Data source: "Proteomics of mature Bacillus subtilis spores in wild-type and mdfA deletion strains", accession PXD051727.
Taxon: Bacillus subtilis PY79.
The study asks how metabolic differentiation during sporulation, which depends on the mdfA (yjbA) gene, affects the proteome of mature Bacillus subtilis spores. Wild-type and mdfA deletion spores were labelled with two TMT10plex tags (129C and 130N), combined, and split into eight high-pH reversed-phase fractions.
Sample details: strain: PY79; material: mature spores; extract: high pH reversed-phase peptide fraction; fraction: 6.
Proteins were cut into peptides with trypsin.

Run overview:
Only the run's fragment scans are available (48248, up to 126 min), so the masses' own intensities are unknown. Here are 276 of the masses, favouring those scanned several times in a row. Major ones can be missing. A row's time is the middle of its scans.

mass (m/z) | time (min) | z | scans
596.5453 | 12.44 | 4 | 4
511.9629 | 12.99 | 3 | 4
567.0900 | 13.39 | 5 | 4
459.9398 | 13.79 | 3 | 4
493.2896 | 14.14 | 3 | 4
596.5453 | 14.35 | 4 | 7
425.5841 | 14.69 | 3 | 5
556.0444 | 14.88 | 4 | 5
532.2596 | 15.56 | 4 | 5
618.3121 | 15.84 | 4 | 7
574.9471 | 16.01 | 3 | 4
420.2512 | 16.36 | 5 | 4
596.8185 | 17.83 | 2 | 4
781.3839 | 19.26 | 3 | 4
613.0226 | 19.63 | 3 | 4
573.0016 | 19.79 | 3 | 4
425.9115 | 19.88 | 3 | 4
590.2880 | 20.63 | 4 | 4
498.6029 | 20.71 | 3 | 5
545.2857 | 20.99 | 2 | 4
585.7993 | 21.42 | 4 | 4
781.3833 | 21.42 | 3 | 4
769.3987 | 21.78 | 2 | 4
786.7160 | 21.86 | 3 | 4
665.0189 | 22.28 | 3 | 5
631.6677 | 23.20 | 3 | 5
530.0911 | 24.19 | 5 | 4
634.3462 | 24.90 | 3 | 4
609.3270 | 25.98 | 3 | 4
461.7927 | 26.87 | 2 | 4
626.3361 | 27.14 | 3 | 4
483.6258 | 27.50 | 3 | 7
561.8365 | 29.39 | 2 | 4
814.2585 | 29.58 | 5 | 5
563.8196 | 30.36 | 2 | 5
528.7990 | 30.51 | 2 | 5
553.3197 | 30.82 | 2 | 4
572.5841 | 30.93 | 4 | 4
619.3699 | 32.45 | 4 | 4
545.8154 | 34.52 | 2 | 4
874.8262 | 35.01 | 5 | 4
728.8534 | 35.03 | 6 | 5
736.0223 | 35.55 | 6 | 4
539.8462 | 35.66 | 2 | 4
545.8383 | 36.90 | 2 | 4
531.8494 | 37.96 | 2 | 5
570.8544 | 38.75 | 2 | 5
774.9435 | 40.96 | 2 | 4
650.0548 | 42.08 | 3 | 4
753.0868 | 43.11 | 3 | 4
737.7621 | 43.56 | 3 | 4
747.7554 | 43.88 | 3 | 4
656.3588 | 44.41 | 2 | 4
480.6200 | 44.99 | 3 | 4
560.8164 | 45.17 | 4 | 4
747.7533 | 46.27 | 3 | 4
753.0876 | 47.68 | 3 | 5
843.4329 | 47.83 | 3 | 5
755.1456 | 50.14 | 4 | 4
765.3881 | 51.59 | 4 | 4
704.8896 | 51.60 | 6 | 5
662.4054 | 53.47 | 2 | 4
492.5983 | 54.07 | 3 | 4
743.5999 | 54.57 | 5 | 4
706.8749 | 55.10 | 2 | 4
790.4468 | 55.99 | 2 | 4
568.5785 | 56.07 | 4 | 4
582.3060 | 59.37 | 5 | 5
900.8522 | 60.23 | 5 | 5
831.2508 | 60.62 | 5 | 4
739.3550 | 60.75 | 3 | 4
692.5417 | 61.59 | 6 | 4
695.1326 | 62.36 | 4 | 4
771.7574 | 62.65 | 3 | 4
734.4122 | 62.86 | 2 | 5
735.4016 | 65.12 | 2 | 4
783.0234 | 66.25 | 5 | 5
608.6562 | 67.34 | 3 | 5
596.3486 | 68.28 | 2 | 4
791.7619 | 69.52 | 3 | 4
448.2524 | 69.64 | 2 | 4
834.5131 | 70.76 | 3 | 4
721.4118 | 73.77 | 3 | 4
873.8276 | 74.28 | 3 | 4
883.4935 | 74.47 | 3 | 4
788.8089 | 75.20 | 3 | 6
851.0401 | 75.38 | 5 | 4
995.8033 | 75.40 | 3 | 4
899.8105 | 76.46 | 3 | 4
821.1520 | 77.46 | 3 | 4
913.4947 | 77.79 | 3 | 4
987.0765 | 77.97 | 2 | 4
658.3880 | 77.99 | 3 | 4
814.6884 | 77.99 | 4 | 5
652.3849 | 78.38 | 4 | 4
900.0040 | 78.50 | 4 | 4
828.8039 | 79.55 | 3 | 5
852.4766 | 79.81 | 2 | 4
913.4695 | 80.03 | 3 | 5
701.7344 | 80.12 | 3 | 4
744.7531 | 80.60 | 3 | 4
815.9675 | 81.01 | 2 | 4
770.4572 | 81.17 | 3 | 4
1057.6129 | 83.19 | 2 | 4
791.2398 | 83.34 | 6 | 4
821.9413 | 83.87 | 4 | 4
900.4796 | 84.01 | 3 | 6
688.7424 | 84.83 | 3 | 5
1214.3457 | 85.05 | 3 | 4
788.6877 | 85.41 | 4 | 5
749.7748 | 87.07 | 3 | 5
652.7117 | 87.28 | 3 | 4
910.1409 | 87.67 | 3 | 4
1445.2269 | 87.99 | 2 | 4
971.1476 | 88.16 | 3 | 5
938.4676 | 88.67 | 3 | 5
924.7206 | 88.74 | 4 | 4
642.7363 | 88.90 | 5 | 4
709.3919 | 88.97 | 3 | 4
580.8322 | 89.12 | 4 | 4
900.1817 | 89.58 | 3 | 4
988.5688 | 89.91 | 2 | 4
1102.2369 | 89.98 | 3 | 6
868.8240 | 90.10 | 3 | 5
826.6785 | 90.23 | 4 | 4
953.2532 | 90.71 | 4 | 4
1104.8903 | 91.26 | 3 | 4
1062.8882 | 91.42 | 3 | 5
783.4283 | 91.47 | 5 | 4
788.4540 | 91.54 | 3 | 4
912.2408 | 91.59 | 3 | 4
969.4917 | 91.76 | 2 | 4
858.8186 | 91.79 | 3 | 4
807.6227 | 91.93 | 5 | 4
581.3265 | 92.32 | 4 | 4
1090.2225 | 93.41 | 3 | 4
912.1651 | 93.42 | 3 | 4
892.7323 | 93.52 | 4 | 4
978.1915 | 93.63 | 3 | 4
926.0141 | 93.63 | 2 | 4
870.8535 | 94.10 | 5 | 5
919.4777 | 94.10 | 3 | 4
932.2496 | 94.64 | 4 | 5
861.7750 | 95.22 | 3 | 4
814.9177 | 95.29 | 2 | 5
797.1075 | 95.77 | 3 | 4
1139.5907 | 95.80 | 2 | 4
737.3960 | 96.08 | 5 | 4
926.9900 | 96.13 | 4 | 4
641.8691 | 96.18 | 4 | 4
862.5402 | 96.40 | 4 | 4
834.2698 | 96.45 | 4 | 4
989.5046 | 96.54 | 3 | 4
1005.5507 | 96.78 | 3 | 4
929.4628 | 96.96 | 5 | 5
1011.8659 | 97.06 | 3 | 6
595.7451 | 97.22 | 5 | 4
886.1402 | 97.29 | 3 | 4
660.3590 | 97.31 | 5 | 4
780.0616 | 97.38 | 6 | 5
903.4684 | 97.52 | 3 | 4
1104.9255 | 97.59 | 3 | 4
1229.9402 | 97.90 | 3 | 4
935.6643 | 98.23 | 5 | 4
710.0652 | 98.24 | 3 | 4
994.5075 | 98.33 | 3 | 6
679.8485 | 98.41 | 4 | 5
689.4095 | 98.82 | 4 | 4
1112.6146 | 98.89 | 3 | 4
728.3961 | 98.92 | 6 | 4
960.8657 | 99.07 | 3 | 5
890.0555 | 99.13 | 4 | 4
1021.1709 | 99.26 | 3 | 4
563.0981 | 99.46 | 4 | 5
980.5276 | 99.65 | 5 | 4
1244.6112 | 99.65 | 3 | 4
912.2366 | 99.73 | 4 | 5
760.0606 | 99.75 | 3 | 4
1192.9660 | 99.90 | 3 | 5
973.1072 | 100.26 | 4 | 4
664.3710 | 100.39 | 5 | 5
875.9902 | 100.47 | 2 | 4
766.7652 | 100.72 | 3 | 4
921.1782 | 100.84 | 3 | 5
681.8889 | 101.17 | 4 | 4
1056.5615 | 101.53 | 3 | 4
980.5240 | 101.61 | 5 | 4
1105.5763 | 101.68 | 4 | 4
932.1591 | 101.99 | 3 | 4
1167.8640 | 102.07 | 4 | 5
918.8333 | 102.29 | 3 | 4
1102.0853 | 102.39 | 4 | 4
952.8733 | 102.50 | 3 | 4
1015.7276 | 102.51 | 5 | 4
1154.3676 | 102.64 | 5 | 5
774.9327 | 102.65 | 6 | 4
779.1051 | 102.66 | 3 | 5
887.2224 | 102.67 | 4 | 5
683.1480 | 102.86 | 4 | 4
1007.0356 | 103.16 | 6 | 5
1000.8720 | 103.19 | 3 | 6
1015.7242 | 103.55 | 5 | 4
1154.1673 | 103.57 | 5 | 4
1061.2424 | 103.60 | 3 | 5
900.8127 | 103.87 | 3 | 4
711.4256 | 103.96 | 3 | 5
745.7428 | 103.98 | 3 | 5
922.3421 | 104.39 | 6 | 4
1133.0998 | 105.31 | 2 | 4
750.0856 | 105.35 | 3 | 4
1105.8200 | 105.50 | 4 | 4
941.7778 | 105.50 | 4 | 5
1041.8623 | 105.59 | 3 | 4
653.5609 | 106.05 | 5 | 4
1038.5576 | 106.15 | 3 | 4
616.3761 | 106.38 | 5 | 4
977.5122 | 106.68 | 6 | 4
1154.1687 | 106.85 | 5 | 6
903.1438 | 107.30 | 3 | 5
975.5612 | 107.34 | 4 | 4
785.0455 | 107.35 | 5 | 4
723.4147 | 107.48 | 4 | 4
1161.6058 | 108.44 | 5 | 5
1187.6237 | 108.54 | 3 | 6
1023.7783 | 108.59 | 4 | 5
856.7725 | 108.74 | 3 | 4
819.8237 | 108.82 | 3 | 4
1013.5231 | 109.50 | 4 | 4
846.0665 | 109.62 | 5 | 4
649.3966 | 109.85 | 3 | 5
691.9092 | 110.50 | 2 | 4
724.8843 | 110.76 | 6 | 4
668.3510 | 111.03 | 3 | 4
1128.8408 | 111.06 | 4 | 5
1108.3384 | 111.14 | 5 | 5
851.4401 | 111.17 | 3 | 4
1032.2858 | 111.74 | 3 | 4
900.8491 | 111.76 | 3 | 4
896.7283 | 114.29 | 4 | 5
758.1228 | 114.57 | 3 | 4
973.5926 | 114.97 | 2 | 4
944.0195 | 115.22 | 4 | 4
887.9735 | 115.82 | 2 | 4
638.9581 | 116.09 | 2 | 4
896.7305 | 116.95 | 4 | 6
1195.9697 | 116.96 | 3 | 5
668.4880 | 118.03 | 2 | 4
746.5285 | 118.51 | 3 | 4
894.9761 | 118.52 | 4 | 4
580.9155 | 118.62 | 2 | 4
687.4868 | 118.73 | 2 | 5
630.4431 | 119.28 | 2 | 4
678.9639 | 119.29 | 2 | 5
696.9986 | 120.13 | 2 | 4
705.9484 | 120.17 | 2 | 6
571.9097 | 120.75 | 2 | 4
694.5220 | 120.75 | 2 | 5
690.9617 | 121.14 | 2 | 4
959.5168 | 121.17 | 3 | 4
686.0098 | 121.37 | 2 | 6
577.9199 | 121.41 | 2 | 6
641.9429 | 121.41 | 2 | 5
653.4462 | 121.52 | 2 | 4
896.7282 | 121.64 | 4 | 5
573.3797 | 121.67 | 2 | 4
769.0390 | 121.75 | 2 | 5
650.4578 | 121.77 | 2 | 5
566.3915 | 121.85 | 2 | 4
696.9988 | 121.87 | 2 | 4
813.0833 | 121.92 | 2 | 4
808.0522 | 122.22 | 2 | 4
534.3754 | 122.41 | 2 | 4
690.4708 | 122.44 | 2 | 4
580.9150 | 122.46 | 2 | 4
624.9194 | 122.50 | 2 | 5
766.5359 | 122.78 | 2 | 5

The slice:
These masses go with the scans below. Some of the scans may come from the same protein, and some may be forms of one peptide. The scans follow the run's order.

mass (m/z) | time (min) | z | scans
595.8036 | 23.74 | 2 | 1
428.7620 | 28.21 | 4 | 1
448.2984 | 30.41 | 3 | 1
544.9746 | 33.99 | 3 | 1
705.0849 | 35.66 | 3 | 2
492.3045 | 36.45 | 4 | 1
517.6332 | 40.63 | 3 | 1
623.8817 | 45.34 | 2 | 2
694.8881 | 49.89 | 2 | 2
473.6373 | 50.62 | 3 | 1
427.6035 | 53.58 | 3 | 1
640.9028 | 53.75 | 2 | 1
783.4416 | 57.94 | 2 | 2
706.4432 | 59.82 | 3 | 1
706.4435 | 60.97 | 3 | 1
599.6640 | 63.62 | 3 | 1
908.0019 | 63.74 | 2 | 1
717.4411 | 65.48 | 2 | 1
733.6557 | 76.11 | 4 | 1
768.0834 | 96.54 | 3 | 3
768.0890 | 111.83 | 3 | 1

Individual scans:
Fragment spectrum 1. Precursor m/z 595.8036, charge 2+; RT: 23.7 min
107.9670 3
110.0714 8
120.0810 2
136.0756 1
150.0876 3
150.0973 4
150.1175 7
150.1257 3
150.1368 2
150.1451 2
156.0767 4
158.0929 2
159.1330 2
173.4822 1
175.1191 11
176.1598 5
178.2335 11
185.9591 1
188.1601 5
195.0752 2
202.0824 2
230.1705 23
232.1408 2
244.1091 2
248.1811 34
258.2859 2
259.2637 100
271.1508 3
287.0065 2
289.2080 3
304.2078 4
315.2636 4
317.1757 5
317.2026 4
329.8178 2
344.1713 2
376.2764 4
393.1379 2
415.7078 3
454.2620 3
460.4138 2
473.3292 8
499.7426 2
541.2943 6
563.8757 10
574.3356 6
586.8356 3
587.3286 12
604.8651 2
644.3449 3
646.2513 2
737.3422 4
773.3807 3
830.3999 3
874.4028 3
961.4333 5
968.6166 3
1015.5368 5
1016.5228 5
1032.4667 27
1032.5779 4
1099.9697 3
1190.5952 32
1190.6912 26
ID: (tmt)-SHSMTGWR
Match confidence: highly likely, 90%
Assigned peaks: 1190.5952 is precursor, 230.1705 is cleaved tag, 175.1191 is y1, 110.0714 is H immonium, 541.2943 is b3, 737.3422 is y6, 317.2026 is b1, 874.4028 is y7, 773.3807 is b5, 454.2620 is b2, 415.7078 is b6^2, 289.2080 is a1, 830.3999 is b6, 499.7426 is b7-18^2, 344.1713 is y2-17, 158.0929 is y1-17

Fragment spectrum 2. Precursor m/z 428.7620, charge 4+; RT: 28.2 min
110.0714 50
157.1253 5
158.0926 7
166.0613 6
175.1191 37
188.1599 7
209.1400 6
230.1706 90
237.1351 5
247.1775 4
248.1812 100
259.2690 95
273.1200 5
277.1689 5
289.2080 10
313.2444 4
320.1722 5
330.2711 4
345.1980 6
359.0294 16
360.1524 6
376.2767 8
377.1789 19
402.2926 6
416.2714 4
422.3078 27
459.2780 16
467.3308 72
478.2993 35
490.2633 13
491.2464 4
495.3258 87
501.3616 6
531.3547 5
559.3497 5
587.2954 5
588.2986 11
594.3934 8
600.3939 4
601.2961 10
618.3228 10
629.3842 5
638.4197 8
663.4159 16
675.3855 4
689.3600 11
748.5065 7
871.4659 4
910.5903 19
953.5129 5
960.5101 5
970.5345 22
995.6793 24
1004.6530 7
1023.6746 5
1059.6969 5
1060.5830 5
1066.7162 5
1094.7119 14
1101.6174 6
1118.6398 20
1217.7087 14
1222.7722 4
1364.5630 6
ID: (tmt)-K(tmt)HVSIAQLSDR
Match confidence: almost certain, 99%
Assigned peaks: 230.1706 is cleaved tag, 110.0714 is H immonium, 175.1191 is y1, 995.6793 is a5, 970.5345 is y9-18, 910.5903 is b4, 377.1789 is y3, 1094.7119 is b6, 490.2633 is y4, 689.3600 is y6, 601.2961 is y5-17, 618.3228 is y5, 158.0926 is y1-17, 360.1524 is y3-17, 1023.6746 is b5, 273.1200 is y2-17, 1066.7162 is a6, 871.4659 is y8-18, 1222.7722 is b7

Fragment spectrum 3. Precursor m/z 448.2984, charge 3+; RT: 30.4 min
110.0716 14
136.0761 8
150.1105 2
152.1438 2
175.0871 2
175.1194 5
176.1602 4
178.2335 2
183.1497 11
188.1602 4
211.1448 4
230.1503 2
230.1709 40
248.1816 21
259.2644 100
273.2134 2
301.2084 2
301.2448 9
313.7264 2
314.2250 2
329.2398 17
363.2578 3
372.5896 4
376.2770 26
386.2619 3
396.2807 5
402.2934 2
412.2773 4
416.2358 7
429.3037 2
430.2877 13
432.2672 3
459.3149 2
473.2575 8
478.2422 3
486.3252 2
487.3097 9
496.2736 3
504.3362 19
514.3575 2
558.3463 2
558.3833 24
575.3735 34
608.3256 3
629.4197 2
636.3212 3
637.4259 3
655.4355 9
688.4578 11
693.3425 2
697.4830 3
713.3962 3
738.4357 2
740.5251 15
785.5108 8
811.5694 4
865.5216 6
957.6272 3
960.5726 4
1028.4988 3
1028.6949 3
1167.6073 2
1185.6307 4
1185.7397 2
ID: (ac)-LK(tmt)IVNQK(tmt)
Match confidence: about even, 50%
Assigned peaks: 230.1709 is cleaved tag, 376.2770 is y1, 248.1816 is b2-18^2, 504.3362 is y2, 487.3097 is y2-17, 363.2578 is b4^2, 313.7264 is b3^2, 486.3252 is y2-18

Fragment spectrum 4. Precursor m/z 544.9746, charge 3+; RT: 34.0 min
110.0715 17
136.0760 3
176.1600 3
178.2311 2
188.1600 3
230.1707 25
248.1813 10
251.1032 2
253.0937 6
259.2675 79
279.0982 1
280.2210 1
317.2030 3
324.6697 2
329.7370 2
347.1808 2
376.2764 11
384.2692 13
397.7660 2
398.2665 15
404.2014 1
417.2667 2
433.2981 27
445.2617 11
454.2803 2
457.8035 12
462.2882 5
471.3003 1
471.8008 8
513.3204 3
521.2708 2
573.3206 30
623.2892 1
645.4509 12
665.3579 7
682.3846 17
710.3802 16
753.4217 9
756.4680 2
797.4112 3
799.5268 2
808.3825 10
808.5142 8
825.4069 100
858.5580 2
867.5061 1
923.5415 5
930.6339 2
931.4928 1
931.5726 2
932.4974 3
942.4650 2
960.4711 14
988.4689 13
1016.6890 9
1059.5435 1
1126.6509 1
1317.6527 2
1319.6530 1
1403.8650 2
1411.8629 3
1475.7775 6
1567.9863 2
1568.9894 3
ID: (tmt)-SQQHDYVIGK(tmt)
Match confidence: almost certain, 99%
Assigned peaks: 825.4069 is b5, 573.3206 is b3, 433.2981 is y2, 230.1707 is cleaved tag, 110.0715 is H immonium, 682.3846 is a4, 710.3802 is b4, 960.4711 is a6, 988.4689 is b6, 645.4509 is y4, 376.2764 is y1, 445.2617 is b2, 808.3825 is b5-17, 808.5142 is y5, 253.0937 is internal HD, 923.5415 is y6, 317.2030 is b1, 797.4112 is a5, 136.0760 is Y immonium, 251.1032 is internal DY-28, 417.2667 is a2, 347.1808 is b4-17^2, 404.2014 is b5-18^2, 279.0982 is internal DY

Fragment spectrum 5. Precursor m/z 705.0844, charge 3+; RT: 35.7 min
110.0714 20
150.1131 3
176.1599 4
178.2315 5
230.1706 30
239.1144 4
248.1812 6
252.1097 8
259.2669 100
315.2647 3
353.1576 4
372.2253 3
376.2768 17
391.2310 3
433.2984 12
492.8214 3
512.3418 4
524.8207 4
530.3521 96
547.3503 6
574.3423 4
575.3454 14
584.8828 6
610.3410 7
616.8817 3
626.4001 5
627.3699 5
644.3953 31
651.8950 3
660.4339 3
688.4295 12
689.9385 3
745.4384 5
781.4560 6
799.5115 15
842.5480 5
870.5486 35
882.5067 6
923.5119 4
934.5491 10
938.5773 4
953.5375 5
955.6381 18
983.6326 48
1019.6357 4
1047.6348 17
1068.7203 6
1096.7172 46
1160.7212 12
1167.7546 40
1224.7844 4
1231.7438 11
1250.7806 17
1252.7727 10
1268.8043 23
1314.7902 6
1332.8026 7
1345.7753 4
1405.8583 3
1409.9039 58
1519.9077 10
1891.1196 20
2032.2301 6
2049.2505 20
ID: (tmt)-M(ox)K(tmt)EAIIATHNPGK(tmt)
Match confidence: almost certain, 99%
Assigned peaks: 530.3521 is y3, 983.6326 is b5-64, 1096.7172 is b6-64, 1167.7546 is b7-64, 870.5486 is b4-64, 644.3953 is y4, 230.1706 is cleaved tag, 1268.8043 is b8-64, 110.0714 is H immonium, 376.2768 is y1, 1047.6348 is b5, 799.5115 is b3-64, 1160.7212 is b6, 433.2984 is y2, 1231.7438 is b7, 934.5491 is b4, 1519.9077 is b10-64, 1332.8026 is b8, 1314.7902 is b8-18, 882.5067 is y6, 781.4560 is y5, 627.3699 is y4-17, 953.5375 is y7, 512.3418 is y3-18, 1019.6357 is a5, 353.1576 is internal THN, 1405.8583 is b9-64, 391.2310 is y5^2

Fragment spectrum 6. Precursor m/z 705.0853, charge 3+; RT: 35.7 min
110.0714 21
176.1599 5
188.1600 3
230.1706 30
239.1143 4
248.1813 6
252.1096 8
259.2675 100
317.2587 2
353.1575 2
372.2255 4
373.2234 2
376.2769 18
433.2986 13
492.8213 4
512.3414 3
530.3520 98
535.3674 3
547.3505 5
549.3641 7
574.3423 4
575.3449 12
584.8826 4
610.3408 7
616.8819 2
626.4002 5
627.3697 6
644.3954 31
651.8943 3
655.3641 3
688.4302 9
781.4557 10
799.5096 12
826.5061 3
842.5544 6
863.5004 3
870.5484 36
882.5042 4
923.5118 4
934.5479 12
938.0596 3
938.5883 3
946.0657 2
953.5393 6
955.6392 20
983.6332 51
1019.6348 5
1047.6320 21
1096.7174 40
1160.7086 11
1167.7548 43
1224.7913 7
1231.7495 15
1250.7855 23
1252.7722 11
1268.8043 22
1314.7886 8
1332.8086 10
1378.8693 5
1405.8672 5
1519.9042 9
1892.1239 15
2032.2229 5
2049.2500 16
The same precursor as scan 5 and at about the same time. Shared peaks include scan 5's b8, y1, y2, y3, y4, y5, y6 and y7.
ID: (tmt)-M(ox)K(tmt)EAIIATHNPGK(tmt)
Match confidence: almost certain, 99%
Assigned peaks: 530.3520 is y3, 983.6332 is b5-64, 1167.7548 is b7-64, 1096.7174 is b6-64, 870.5484 is b4-64, 644.3954 is y4, 230.1706 is cleaved tag, 1268.8043 is b8-64, 110.0714 is H immonium, 1047.6320 is b5, 376.2769 is y1, 1231.7495 is b7, 433.2986 is y2, 934.5479 is b4, 799.5096 is b3-64, 1160.7086 is b6, 1332.8086 is b8, 781.4557 is y5, 1519.9042 is b10-64, 1314.7886 is b8-18, 627.3697 is y4-17, 953.5393 is y7, 1019.6348 is a5, 1405.8672 is b9-64, 882.5042 is y6, 512.3414 is y3-18, 353.1575 is internal THN

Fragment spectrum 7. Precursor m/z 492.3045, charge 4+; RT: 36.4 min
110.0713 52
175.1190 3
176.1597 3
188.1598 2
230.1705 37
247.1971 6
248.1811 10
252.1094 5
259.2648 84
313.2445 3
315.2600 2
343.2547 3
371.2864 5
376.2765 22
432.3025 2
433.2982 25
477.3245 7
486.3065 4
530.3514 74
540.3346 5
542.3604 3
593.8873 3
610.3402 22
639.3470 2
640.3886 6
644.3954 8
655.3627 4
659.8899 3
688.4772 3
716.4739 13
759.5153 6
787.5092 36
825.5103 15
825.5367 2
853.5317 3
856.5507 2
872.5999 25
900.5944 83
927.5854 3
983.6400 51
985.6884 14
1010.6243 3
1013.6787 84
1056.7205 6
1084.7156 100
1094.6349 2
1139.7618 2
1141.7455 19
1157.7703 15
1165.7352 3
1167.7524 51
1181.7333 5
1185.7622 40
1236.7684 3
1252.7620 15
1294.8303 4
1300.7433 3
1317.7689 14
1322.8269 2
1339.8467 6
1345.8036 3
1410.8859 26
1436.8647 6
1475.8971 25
Against scan 5, this peptide measures about 147.04 Da lighter. The peaks in common include scan 5's y1, y2, y3 and y4. Moved by the same mass: that scan's b4 to 787.5092 (b3 here), b5 to 900.5944 (b4 here), b6 to 1013.6787 (b5 here), b7 to 1084.7156 (b6 here), b8 to 1185.7622 (b7 here).
ID: (tmt)-K(tmt)EAIIATHNPGK(tmt)
Match confidence: almost certain, 99%
Assigned peaks: 1084.7156 is b6, 1013.6787 is b5, 900.5944 is b4, 530.3514 is y3, 110.0713 is H immonium, 1167.7524 is b7-18, 1185.7622 is b7, 230.1705 is cleaved tag, 787.5092 is b3, 433.2982 is y2, 872.5999 is a4, 376.2765 is y1, 1157.7703 is a7, 985.6884 is a5, 716.4739 is b2, 644.3954 is y4, 1436.8647 is b9, 759.5153 is a3, 1056.7205 is a6, 252.1094 is internal HN, 1294.8303 is a8, 688.4772 is a2, 1322.8269 is b8

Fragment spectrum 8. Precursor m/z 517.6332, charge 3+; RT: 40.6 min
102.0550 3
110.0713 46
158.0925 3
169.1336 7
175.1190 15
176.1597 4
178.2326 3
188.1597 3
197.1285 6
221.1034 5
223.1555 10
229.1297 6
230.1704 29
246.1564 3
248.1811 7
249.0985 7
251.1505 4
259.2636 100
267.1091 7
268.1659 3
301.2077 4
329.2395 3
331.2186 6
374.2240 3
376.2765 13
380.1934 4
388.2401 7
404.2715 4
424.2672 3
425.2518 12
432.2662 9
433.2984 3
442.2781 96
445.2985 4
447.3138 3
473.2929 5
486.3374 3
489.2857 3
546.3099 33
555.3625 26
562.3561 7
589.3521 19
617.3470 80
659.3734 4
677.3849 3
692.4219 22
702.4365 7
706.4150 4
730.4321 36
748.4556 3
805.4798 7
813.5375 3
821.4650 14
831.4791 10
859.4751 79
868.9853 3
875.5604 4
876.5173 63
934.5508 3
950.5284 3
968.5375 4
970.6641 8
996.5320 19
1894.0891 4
ID: (tmt)-ASTGAIEHIPVAR
Match confidence: almost certain, 99%
Assigned peaks: 442.2781 is y4, 617.3470 is b5, 859.4751 is b7, 110.0713 is H immonium, 730.4321 is b6, 546.3099 is b4, 230.1704 is cleaved tag, 555.3625 is y5, 692.4219 is y6, 589.3521 is a5, 996.5320 is b8, 175.1190 is y1, 821.4650 is y7, 425.2518 is y4-17, 223.1555 is internal HI-28, 831.4791 is a7, 267.1091 is internal EH, 169.1336 is internal PV-28, 388.2401 is b2, 702.4365 is a6, 249.0985 is internal EH-18, 197.1285 is internal PV, 229.1297 is y2-17, 968.5375 is a8, 380.1934 is internal IEH, 301.2077 is b1, 251.1505 is internal HI, 268.1659 is internal PVA, 489.2857 is b3, 102.0550 is E immonium, 158.0925 is y1-17, 424.2672 is y4-18, 246.1564 is y2, 934.5508 is y8

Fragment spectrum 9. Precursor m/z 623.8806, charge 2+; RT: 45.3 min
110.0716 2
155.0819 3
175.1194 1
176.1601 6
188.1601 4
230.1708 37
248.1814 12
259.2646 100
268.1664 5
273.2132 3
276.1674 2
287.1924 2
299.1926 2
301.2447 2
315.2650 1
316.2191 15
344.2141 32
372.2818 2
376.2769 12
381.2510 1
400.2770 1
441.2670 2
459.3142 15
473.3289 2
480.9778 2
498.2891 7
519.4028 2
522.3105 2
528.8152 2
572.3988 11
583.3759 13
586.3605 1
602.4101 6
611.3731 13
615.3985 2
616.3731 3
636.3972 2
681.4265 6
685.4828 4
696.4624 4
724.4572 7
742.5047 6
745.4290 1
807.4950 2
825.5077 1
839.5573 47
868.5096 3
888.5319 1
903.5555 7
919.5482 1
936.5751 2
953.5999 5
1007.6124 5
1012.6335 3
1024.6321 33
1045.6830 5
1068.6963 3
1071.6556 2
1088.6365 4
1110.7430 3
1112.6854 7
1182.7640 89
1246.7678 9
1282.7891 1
ID: (tmt)-NPGLLM(ox)K(tmt)
Match confidence: almost certain, 99%
Assigned peaks: 839.5573 is y6-64, 230.1708 is cleaved tag, 344.2141 is b1, 316.2191 is a1, 459.3142 is y2-64, 611.3731 is b4, 583.3759 is a4, 376.2769 is y1, 572.3988 is y3-64, 1246.7678 is precursor, 724.4572 is b5, 903.5555 is y6, 498.2891 is b3, 742.5047 is y5-64, 685.4828 is y4-64, 696.4624 is a5, 807.4950 is b6-64, 441.2670 is b2, 636.3972 is y3

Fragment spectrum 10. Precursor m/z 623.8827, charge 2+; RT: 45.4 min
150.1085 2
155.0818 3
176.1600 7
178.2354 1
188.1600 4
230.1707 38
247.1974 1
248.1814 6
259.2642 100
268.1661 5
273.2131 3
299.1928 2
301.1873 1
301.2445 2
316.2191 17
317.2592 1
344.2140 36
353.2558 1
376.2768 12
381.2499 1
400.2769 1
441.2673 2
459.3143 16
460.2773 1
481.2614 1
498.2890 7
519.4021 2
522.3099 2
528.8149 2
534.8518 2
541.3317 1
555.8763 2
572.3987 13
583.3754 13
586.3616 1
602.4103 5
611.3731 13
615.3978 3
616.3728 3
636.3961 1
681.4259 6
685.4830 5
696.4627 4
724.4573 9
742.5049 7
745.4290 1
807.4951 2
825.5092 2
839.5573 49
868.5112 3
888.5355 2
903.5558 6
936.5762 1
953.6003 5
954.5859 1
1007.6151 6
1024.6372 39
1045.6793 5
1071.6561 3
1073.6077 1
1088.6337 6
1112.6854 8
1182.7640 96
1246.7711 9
The same precursor as scan 9 and at about the same time. Shared peaks include that scan's b1, b2, b3, b4, b5, y1, y3 and y6.
ID: (tmt)-NPGLLM(ox)K(tmt)
Match confidence: almost certain, 99%
Assigned peaks: 839.5573 is y6-64, 230.1707 is cleaved tag, 344.2140 is b1, 316.2191 is a1, 459.3143 is y2-64, 583.3754 is a4, 572.3987 is y3-64, 611.3731 is b4, 376.2768 is y1, 1246.7711 is precursor, 724.4573 is b5, 742.5049 is y5-64, 498.2890 is b3, 903.5558 is y6, 685.4830 is y4-64, 696.4627 is a5, 807.4951 is b6-64, 441.2673 is b2, 636.3961 is y3, 481.2614 is b3-17

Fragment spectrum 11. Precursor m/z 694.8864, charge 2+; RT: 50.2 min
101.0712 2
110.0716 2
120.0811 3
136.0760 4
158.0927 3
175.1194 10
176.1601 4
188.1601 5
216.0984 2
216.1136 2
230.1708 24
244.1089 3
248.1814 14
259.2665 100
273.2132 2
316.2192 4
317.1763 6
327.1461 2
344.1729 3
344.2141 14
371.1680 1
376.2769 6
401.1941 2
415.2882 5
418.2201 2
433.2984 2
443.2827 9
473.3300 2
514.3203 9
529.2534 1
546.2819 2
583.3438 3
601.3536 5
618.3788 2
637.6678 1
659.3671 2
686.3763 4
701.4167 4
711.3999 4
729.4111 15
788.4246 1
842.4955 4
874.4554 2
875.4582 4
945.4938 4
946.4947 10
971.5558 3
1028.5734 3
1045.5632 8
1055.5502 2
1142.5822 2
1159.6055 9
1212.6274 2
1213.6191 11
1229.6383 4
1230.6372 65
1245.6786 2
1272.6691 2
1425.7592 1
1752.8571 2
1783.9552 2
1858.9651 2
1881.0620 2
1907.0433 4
ID: (tmt)-NVASQIQGWR selected as M+1
Match confidence: almost certain, 99%
Assigned peaks: 230.1708 is cleaved tag, 729.4111 is b5, 344.2141 is b1, 175.1194 is y1, 946.4947 is y8 isotope, 514.3203 is b3, 443.2827 is b2, 601.3536 is b4, 415.2882 is a2, 875.4582 is y7 isotope, 316.2192 is a1, 842.4955 is b6, 945.4938 is y8, 701.4167 is a5, 711.3999 is b5-18, 344.1729 is y2-17, 158.0927 is y1-17, 583.3438 is b4-18, 874.4554 is y7, 418.2201 is y3, 546.2819 is y4, 659.3671 is y5, 401.1941 is y3-17, 101.0712 is Q immonium, 529.2534 is y4-17

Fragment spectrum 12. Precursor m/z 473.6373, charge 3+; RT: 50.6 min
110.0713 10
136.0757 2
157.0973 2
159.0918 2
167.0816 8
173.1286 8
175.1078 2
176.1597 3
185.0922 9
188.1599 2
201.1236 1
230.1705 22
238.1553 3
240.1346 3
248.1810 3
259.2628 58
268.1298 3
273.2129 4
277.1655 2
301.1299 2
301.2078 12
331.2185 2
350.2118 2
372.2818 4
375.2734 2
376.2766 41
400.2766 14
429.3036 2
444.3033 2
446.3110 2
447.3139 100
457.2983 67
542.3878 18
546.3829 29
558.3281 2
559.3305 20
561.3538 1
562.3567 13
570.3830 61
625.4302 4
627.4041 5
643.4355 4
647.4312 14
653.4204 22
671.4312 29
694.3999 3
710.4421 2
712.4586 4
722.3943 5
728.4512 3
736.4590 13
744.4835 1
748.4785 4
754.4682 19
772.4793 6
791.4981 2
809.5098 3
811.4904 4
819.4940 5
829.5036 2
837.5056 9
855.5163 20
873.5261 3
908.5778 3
ID: (tmt)-AVGLTTTVAK(tmt)
Match confidence: almost certain, 99%
Assigned peaks: 447.3139 is y2, 457.2983 is b3, 570.3830 is b4, 376.2766 is y1, 546.3829 is y3, 671.4312 is b5, 653.4204 is b5-18, 230.1705 is cleaved tag, 855.5163 is b7-18, 754.4682 is b6-18, 542.3878 is a4, 400.2766 is b2, 647.4312 is y4, 301.2078 is b1, 173.1286 is internal TV-28, 772.4793 is b6, 372.2818 is a2, 643.4355 is a5, 273.2129 is a1, 748.4785 is y5, 873.5261 is b7, 157.0973 is internal VG, 429.3036 is a3, 744.4835 is a6, 201.1236 is internal TV

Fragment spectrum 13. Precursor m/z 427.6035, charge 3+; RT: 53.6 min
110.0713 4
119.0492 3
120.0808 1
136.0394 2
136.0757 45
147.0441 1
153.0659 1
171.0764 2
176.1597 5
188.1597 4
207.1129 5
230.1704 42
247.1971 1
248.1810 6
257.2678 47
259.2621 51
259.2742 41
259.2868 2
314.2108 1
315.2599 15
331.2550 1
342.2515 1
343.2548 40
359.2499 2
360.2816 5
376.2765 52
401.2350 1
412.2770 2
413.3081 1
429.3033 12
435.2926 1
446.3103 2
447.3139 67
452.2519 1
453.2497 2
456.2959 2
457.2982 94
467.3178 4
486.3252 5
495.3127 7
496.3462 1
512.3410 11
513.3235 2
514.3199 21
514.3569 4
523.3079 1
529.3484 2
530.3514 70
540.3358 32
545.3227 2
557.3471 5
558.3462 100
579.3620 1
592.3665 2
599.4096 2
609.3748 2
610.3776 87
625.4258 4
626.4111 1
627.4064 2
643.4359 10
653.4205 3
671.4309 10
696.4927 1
ID: (tmt)-LNTIYAK(tmt)
Match confidence: almost certain, 99%
Assigned peaks: 558.3462 is b3, 457.2982 is b2, 610.3776 is y3, 530.3514 is a3, 447.3139 is y2, 376.2765 is y1, 136.0757 is Y immonium, 230.1704 is cleaved tag, 343.2548 is b1, 540.3358 is b3-18, 315.2599 is a1, 429.3033 is a2, 671.4309 is b4, 643.4359 is a4, 653.4205 is b4-18, 359.2499 is y1-17, 592.3665 is y3-18

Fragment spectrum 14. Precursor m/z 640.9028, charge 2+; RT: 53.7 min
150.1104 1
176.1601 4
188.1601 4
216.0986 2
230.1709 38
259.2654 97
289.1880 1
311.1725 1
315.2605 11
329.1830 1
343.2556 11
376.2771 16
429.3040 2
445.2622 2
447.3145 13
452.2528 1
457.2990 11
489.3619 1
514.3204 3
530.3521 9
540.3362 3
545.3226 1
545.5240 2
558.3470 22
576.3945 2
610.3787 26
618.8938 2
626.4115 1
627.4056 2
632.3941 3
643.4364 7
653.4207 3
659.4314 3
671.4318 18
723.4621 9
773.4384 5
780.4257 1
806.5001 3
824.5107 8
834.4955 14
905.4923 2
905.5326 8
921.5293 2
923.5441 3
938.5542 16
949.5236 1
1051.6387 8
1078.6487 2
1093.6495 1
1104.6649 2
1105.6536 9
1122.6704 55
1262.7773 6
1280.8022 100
Same neutral mass as scan 13, in a different charge state and at about the same time. The peaks in common include that scan's b1, b2, b3, b4, y1, y2 and y3.
ID: (tmt)-LNTIYAK(tmt)
Match confidence: almost certain, 99%
Assigned peaks: 1280.8022 is precursor, 230.1709 is cleaved tag, 610.3787 is y3, 558.3470 is b3, 671.4318 is b4, 376.2771 is y1, 938.5542 is y6, 834.4955 is b5, 447.3145 is y2, 343.2556 is b1, 315.2605 is a1, 457.2990 is b2, 530.3521 is a3, 723.4621 is y4, 905.5326 is b6, 824.5107 is y5, 643.4364 is a4, 806.5001 is y5-18, 540.3362 is b3-18, 653.4207 is b4-18, 632.3941 is precursor-17^2, 429.3040 is a2, 921.5293 is y6-17, 329.1830 is internal NTI, 311.1725 is internal NTI-18

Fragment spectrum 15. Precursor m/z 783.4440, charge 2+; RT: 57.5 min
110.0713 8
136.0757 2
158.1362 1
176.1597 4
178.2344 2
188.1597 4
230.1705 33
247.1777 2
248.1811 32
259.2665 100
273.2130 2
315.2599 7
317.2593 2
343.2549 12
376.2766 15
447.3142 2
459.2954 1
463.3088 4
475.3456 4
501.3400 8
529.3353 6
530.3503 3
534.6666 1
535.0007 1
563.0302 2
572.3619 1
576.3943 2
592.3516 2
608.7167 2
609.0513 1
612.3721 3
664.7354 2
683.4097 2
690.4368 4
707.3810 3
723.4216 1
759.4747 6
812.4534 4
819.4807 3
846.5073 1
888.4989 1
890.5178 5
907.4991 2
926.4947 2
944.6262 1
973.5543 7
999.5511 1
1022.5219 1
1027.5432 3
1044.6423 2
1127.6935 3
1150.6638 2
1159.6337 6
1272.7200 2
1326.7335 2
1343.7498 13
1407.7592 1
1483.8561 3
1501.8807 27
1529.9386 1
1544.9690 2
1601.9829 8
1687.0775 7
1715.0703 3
ID: (tmt)-LWM(ox)AENTVK(tmt)
Match confidence: almost certain, 99%
Assigned peaks: 230.1705 is cleaved tag, 376.2766 is y1, 343.2549 is b1, 501.3400 is a2, 315.2599 is a1, 973.5543 is y7-64, 1159.6337 is y8-64, 529.3353 is b2, 890.5178 is y6, 475.3456 is y2, 690.4368 is y4, 812.4534 is b5-64, 819.4807 is y5, 1027.5432 is b7-64, 612.3721 is b3-64, 926.4947 is b6-64, 683.4097 is b4-64, 576.3943 is y3

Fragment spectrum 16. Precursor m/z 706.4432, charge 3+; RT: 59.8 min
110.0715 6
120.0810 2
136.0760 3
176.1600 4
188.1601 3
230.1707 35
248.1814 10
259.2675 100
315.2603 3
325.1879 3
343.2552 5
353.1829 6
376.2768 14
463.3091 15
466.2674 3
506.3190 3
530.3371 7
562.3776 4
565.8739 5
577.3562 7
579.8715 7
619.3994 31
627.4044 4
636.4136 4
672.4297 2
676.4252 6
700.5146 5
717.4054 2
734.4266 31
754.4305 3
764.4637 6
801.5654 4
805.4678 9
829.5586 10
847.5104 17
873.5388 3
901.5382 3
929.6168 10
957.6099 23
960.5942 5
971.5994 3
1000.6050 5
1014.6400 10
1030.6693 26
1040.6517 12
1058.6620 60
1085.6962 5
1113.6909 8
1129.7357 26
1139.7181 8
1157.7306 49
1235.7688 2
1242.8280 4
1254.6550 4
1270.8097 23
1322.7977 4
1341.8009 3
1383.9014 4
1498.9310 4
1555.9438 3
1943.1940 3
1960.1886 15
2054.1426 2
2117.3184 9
ID: (tmt)-LK(tmt)EQTVIIN(deam)GVSK(tmt)
Match confidence: almost certain, 99%
Assigned peaks: 1058.6620 is b5, 1157.7306 is b6, 230.1707 is cleaved tag, 734.4266 is y5, 619.3994 is y4, 1129.7357 is a6, 1030.6693 is a5, 1270.8097 is b7, 957.6099 is b4, 847.5104 is y6, 463.3091 is y2, 376.2768 is y1, 1040.6517 is b5-18, 929.6168 is a4, 829.5586 is b3, 2117.3184 is precursor, 1139.7181 is b6-18, 530.3371 is y8^2, 960.5942 is y7, 343.2552 is b1, 700.5146 is b2, 627.4044 is b7-17^2, 1383.9014 is b8, 1242.8280 is a7, 801.5654 is a3, 1498.9310 is b9, 562.3776 is y3, 315.2603 is a1, 1555.9438 is b10, 717.4054 is y5-17

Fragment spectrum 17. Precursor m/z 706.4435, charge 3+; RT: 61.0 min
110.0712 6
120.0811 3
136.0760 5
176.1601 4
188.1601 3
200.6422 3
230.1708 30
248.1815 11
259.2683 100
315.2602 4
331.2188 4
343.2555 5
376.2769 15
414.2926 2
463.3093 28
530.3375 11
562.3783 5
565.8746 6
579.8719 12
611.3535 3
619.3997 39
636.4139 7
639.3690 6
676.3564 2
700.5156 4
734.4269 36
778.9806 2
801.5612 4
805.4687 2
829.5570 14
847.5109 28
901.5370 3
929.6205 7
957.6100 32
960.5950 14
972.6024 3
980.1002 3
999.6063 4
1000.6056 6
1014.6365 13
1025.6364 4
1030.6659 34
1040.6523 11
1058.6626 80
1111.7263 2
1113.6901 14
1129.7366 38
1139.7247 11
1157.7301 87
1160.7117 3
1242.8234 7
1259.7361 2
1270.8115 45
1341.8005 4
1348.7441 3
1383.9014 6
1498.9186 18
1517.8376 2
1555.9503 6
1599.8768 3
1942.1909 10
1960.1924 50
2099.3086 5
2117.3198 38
The same precursor as scan 16. Shared peaks include that scan's y1, y2, y3, y4, y5, y6, y7 and y8^2.
ID: (tmt)-LK(tmt)EQTVIIN(deam)GVSK(tmt)
Match confidence: almost certain, 99%
Assigned peaks: 1157.7301 is b6, 1058.6626 is b5, 1270.8115 is b7, 619.3997 is y4, 2117.3198 is precursor, 1129.7366 is a6, 734.4269 is y5, 1030.6659 is a5, 957.6100 is b4, 230.1708 is cleaved tag, 847.5109 is y6, 463.3093 is y2, 1498.9186 is b9, 376.2769 is y1, 960.5950 is y7, 829.5570 is b3, 1139.7247 is b6-18, 530.3375 is y8^2, 1040.6523 is b5-18, 1242.8234 is a7, 929.6205 is a4, 1383.9014 is b8, 1555.9503 is b10, 343.2555 is b1, 562.3783 is y3, 315.2602 is a1, 801.5612 is a3, 700.5156 is b2, 1160.7117 is y9

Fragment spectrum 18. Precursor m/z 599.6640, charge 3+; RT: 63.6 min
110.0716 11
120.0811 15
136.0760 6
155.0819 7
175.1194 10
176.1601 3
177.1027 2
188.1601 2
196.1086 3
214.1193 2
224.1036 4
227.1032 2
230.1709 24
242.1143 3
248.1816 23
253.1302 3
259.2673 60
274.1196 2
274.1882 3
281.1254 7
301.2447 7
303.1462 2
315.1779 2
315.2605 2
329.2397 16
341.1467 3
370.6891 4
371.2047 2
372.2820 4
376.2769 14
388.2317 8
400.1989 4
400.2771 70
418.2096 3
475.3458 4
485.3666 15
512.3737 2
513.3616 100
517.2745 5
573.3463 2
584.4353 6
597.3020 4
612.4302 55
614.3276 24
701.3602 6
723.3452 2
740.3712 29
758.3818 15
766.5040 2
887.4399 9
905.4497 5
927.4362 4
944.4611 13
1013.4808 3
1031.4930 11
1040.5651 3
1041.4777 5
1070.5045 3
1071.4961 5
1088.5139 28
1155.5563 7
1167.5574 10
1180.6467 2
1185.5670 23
ID: not identified

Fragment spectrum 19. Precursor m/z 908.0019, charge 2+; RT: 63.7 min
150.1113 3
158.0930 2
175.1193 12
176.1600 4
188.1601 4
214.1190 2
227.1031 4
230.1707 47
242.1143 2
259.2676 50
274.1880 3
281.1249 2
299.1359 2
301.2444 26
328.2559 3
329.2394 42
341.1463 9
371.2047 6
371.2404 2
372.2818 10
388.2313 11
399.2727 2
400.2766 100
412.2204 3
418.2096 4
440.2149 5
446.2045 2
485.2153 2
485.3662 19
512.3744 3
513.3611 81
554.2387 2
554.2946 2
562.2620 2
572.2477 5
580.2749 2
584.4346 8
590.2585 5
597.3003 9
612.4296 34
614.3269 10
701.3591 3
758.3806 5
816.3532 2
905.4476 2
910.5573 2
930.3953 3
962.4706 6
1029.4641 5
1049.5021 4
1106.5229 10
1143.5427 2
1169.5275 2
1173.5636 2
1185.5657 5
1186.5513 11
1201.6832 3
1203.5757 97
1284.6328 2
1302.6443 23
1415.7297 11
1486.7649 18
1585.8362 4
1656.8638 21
ID: (tmt)-VAIVPGSGFGSPENVR
Match confidence: almost certain, 99%
Assigned peaks: 400.2766 is b2, 1203.5757 is y12, 513.3611 is b3, 230.1707 is cleaved tag, 329.2394 is b1, 612.4296 is b4, 301.2444 is a1, 1302.6443 is y13, 485.3662 is a3, 1486.7649 is y15, 175.1193 is y1, 1415.7297 is y14, 1186.5513 is y12-17, 388.2313 is y3, 372.2818 is a2, 1106.5229 is y11, 614.3269 is y5, 597.3003 is y5-17, 341.1463 is internal PEN, 584.4346 is a4, 962.4706 is y9, 371.2047 is y3-17, 758.3806 is y7, 1185.5657 is y12-18, 440.2149 is internal PENV, 227.1031 is internal PE, 1049.5021 is y10, 274.1880 is y2, 1201.6832 is b11, 701.3591 is y6, 910.5573 is b8, 446.2045 is internal PGSGF, 158.0930 is y1-17, 242.1143 is internal PGS, 299.1359 is internal PGSG, 905.4476 is y8, 214.1190 is internal NV, 1284.6328 is y13-18

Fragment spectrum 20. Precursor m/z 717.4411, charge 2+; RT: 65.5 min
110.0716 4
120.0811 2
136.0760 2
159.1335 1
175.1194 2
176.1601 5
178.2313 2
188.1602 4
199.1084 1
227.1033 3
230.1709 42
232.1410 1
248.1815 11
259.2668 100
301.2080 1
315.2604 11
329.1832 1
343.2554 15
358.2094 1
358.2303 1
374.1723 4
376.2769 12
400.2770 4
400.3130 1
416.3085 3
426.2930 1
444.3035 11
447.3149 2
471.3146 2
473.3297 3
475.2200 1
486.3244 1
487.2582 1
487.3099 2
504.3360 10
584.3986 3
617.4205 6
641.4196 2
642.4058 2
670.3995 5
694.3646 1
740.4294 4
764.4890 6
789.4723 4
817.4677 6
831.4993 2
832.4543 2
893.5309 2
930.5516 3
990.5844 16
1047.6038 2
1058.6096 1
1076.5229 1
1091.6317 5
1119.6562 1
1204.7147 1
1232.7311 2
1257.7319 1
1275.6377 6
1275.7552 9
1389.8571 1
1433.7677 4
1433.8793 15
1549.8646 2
ID: (tmt)-LTPEFIQK(tmt)
Match confidence: almost certain, 99%
Assigned peaks: 230.1709 is cleaved tag, 990.5844 is y6, 343.2554 is b1, 1433.8793 is precursor, 376.2769 is y1, 444.3035 is b2, 315.2604 is a1, 504.3360 is y2, 817.4677 is b5, 764.4890 is y4, 617.4205 is y3, 670.3995 is b4, 1091.6317 is y7, 374.1723 is internal PEF, 789.4723 is a5, 930.5516 is b6, 416.3085 is a2, 893.5309 is y5, 120.0811 is F immonium, 487.3099 is y2-17, 642.4058 is a4, 1058.6096 is b7, 475.2200 is internal TPEF, 426.2930 is b2-18, 487.2582 is internal PEFI, 486.3244 is y2-18

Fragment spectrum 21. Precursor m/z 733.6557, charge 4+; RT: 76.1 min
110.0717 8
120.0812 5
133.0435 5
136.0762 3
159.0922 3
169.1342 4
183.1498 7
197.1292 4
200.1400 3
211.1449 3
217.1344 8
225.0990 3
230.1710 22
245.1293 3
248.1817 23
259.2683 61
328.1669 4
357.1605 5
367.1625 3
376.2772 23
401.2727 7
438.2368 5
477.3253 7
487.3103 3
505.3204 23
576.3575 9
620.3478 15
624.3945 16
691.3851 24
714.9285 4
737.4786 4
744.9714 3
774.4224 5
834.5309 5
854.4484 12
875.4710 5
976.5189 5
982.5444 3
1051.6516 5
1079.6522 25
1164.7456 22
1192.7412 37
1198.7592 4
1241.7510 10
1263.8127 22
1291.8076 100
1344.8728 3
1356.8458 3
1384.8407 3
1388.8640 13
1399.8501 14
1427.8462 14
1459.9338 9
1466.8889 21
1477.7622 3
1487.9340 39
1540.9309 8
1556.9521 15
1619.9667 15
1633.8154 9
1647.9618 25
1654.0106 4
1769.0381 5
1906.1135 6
ID: unassigned

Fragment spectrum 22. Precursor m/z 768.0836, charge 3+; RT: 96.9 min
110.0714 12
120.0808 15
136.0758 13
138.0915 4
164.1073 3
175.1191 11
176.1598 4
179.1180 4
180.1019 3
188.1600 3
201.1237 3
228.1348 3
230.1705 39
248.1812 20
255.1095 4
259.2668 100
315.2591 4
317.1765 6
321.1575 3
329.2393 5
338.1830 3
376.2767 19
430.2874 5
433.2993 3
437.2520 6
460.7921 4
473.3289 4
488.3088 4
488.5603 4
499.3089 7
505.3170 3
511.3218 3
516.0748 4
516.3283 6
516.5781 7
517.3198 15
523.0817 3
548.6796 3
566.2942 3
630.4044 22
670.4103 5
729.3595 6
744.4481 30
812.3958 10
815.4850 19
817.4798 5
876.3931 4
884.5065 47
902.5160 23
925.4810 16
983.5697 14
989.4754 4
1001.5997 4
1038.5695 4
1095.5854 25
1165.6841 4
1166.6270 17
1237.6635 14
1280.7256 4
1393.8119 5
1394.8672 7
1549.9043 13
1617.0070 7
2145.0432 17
ID: (tmt)-VTSLNASVAAGLLM(ox)YEVYR
Match confidence: almost certain, 99%
Assigned peaks: 884.5065 is b7-18, 230.1705 is cleaved tag, 744.4481 is b5, 1095.5854 is y9-64, 902.5160 is b7, 630.4044 is b4, 815.4850 is b6, 1166.6270 is y10-64, 925.4810 is y7-64, 517.3198 is b3, 1237.6635 is y11-64, 983.5697 is b8-18, 136.0758 is Y immonium, 175.1191 is y1, 812.3958 is y6-64, 499.3089 is b3-18, 729.3595 is y5, 437.2520 is y3, 430.2874 is b2, 329.2393 is b1, 876.3931 is y6, 1038.5695 is y8-64, 989.4754 is y7, 321.1575 is y2-17, 566.2942 is y4, 338.1830 is y2

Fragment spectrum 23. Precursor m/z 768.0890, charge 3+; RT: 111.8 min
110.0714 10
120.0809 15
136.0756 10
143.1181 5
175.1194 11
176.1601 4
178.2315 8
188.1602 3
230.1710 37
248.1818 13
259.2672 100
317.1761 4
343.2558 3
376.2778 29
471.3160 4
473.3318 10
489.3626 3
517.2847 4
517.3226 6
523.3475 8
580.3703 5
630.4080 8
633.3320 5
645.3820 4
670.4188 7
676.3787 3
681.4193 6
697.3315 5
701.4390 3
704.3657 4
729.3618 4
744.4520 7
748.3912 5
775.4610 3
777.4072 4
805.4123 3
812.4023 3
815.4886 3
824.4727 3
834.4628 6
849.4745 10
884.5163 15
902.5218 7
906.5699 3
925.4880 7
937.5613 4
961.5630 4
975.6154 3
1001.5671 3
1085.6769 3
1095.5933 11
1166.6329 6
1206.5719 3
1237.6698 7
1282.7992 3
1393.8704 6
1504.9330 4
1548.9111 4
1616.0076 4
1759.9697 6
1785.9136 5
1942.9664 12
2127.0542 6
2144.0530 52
Same precursor as scan 22, but 15 min later. Recurring here: scan 22's b3, b4, b5, b6, b7, y1 and y5.
ID: (tmt)-VTSLNASVAAGLLM(ox)YEVYR
Match confidence: highly likely, 90%
Assigned peaks: 230.1710 is cleaved tag, 884.5163 is b7-18, 1095.5933 is y9-64, 175.1194 is y1, 136.0756 is Y immonium, 630.4080 is b4, 744.4520 is b5, 902.5218 is b7, 925.4880 is y7-64, 1237.6698 is y11-64, 517.3226 is b3, 1166.6329 is y10-64, 729.3618 is y5, 812.4023 is y6-64, 815.4886 is b6

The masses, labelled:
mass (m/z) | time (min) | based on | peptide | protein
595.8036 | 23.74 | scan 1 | (tmt)-SHSMTGWR | aspB (or a close relative)
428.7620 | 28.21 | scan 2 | (tmt)-K(tmt)HVSIAQLSDR | aspB
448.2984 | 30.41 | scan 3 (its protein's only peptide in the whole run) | (ac)-LK(tmt)IVNQK(tmt) (uncertain) | Subtilin biosynthesis protein SpaC (Q93GH4), if the peptide is right (rests on one peptide)
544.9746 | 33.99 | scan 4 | (tmt)-SQQHDYVIGK(tmt) | yacO
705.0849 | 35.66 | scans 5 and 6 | (tmt)-M(ox)K(tmt)EAIIATHNPGK(tmt) | ysnA
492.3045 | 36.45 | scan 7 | (tmt)-K(tmt)EAIIATHNPGK(tmt) | ysnA
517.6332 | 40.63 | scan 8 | (tmt)-ASTGAIEHIPVAR | yacO
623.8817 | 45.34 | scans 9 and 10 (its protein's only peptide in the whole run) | (tmt)-NPGLLM(ox)K(tmt) | yvaM (rests on one peptide)
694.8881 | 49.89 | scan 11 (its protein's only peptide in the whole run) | (tmt)-NVASQIQGWR selected as M+1 | ydbA (rests on one peptide)
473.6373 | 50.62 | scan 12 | (tmt)-AVGLTTTVAK(tmt) | yacO
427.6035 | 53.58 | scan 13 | (tmt)-LNTIYAK(tmt) | aspB
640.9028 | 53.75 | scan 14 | (tmt)-LNTIYAK(tmt) | aspB
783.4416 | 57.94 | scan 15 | (tmt)-LWM(ox)AENTVK(tmt) | yacO
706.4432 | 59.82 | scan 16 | (tmt)-LK(tmt)EQTVIIN(deam)GVSK(tmt) | aspB
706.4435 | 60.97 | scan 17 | (tmt)-LK(tmt)EQTVIIN(deam)GVSK(tmt) | aspB
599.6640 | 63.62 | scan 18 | unknown | -
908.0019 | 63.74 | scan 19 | (tmt)-VAIVPGSGFGSPENVR | aspB
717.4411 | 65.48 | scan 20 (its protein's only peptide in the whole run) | (tmt)-LTPEFIQK(tmt) | ydbA (rests on one peptide)
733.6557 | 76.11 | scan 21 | unknown | -
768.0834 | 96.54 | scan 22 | (tmt)-VTSLNASVAAGLLM(ox)YEVYR | yacO
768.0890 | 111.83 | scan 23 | (tmt)-VTSLNASVAAGLLM(ox)YEVYR | yacO

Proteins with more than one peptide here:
- Scans 1, 2, 13, 14, 16, 17 and 19: 5 peptides of Aspartate aminotransferase (aspB, P53001). These scans cover residues 214-245, 300-306 and 353-368 of its 393 residues. 1 of the peptides could also come from a close relative.
- Scans 4, 8, 12, 15, 22 and 23: 5 peptides of Putative TrmH family tRNA/rRNA methyltransferase YacO (yacO, Q06753). These scans cover residues 2-11, 27-35, 133-155 and 224-242 of its 249 residues.
- Scans 5, 6 and 7: 2 peptides of dITP/XTP pyrophosphatase (ysnA, P94558). These scans cover residues 4-16 of its 198 residues.
- Scans 11 and 20: 2 peptides of Uncharacterized protein YdbA (ydbA, P96596). These scans cover residues 43-50 and 200-209 of its 272 residues.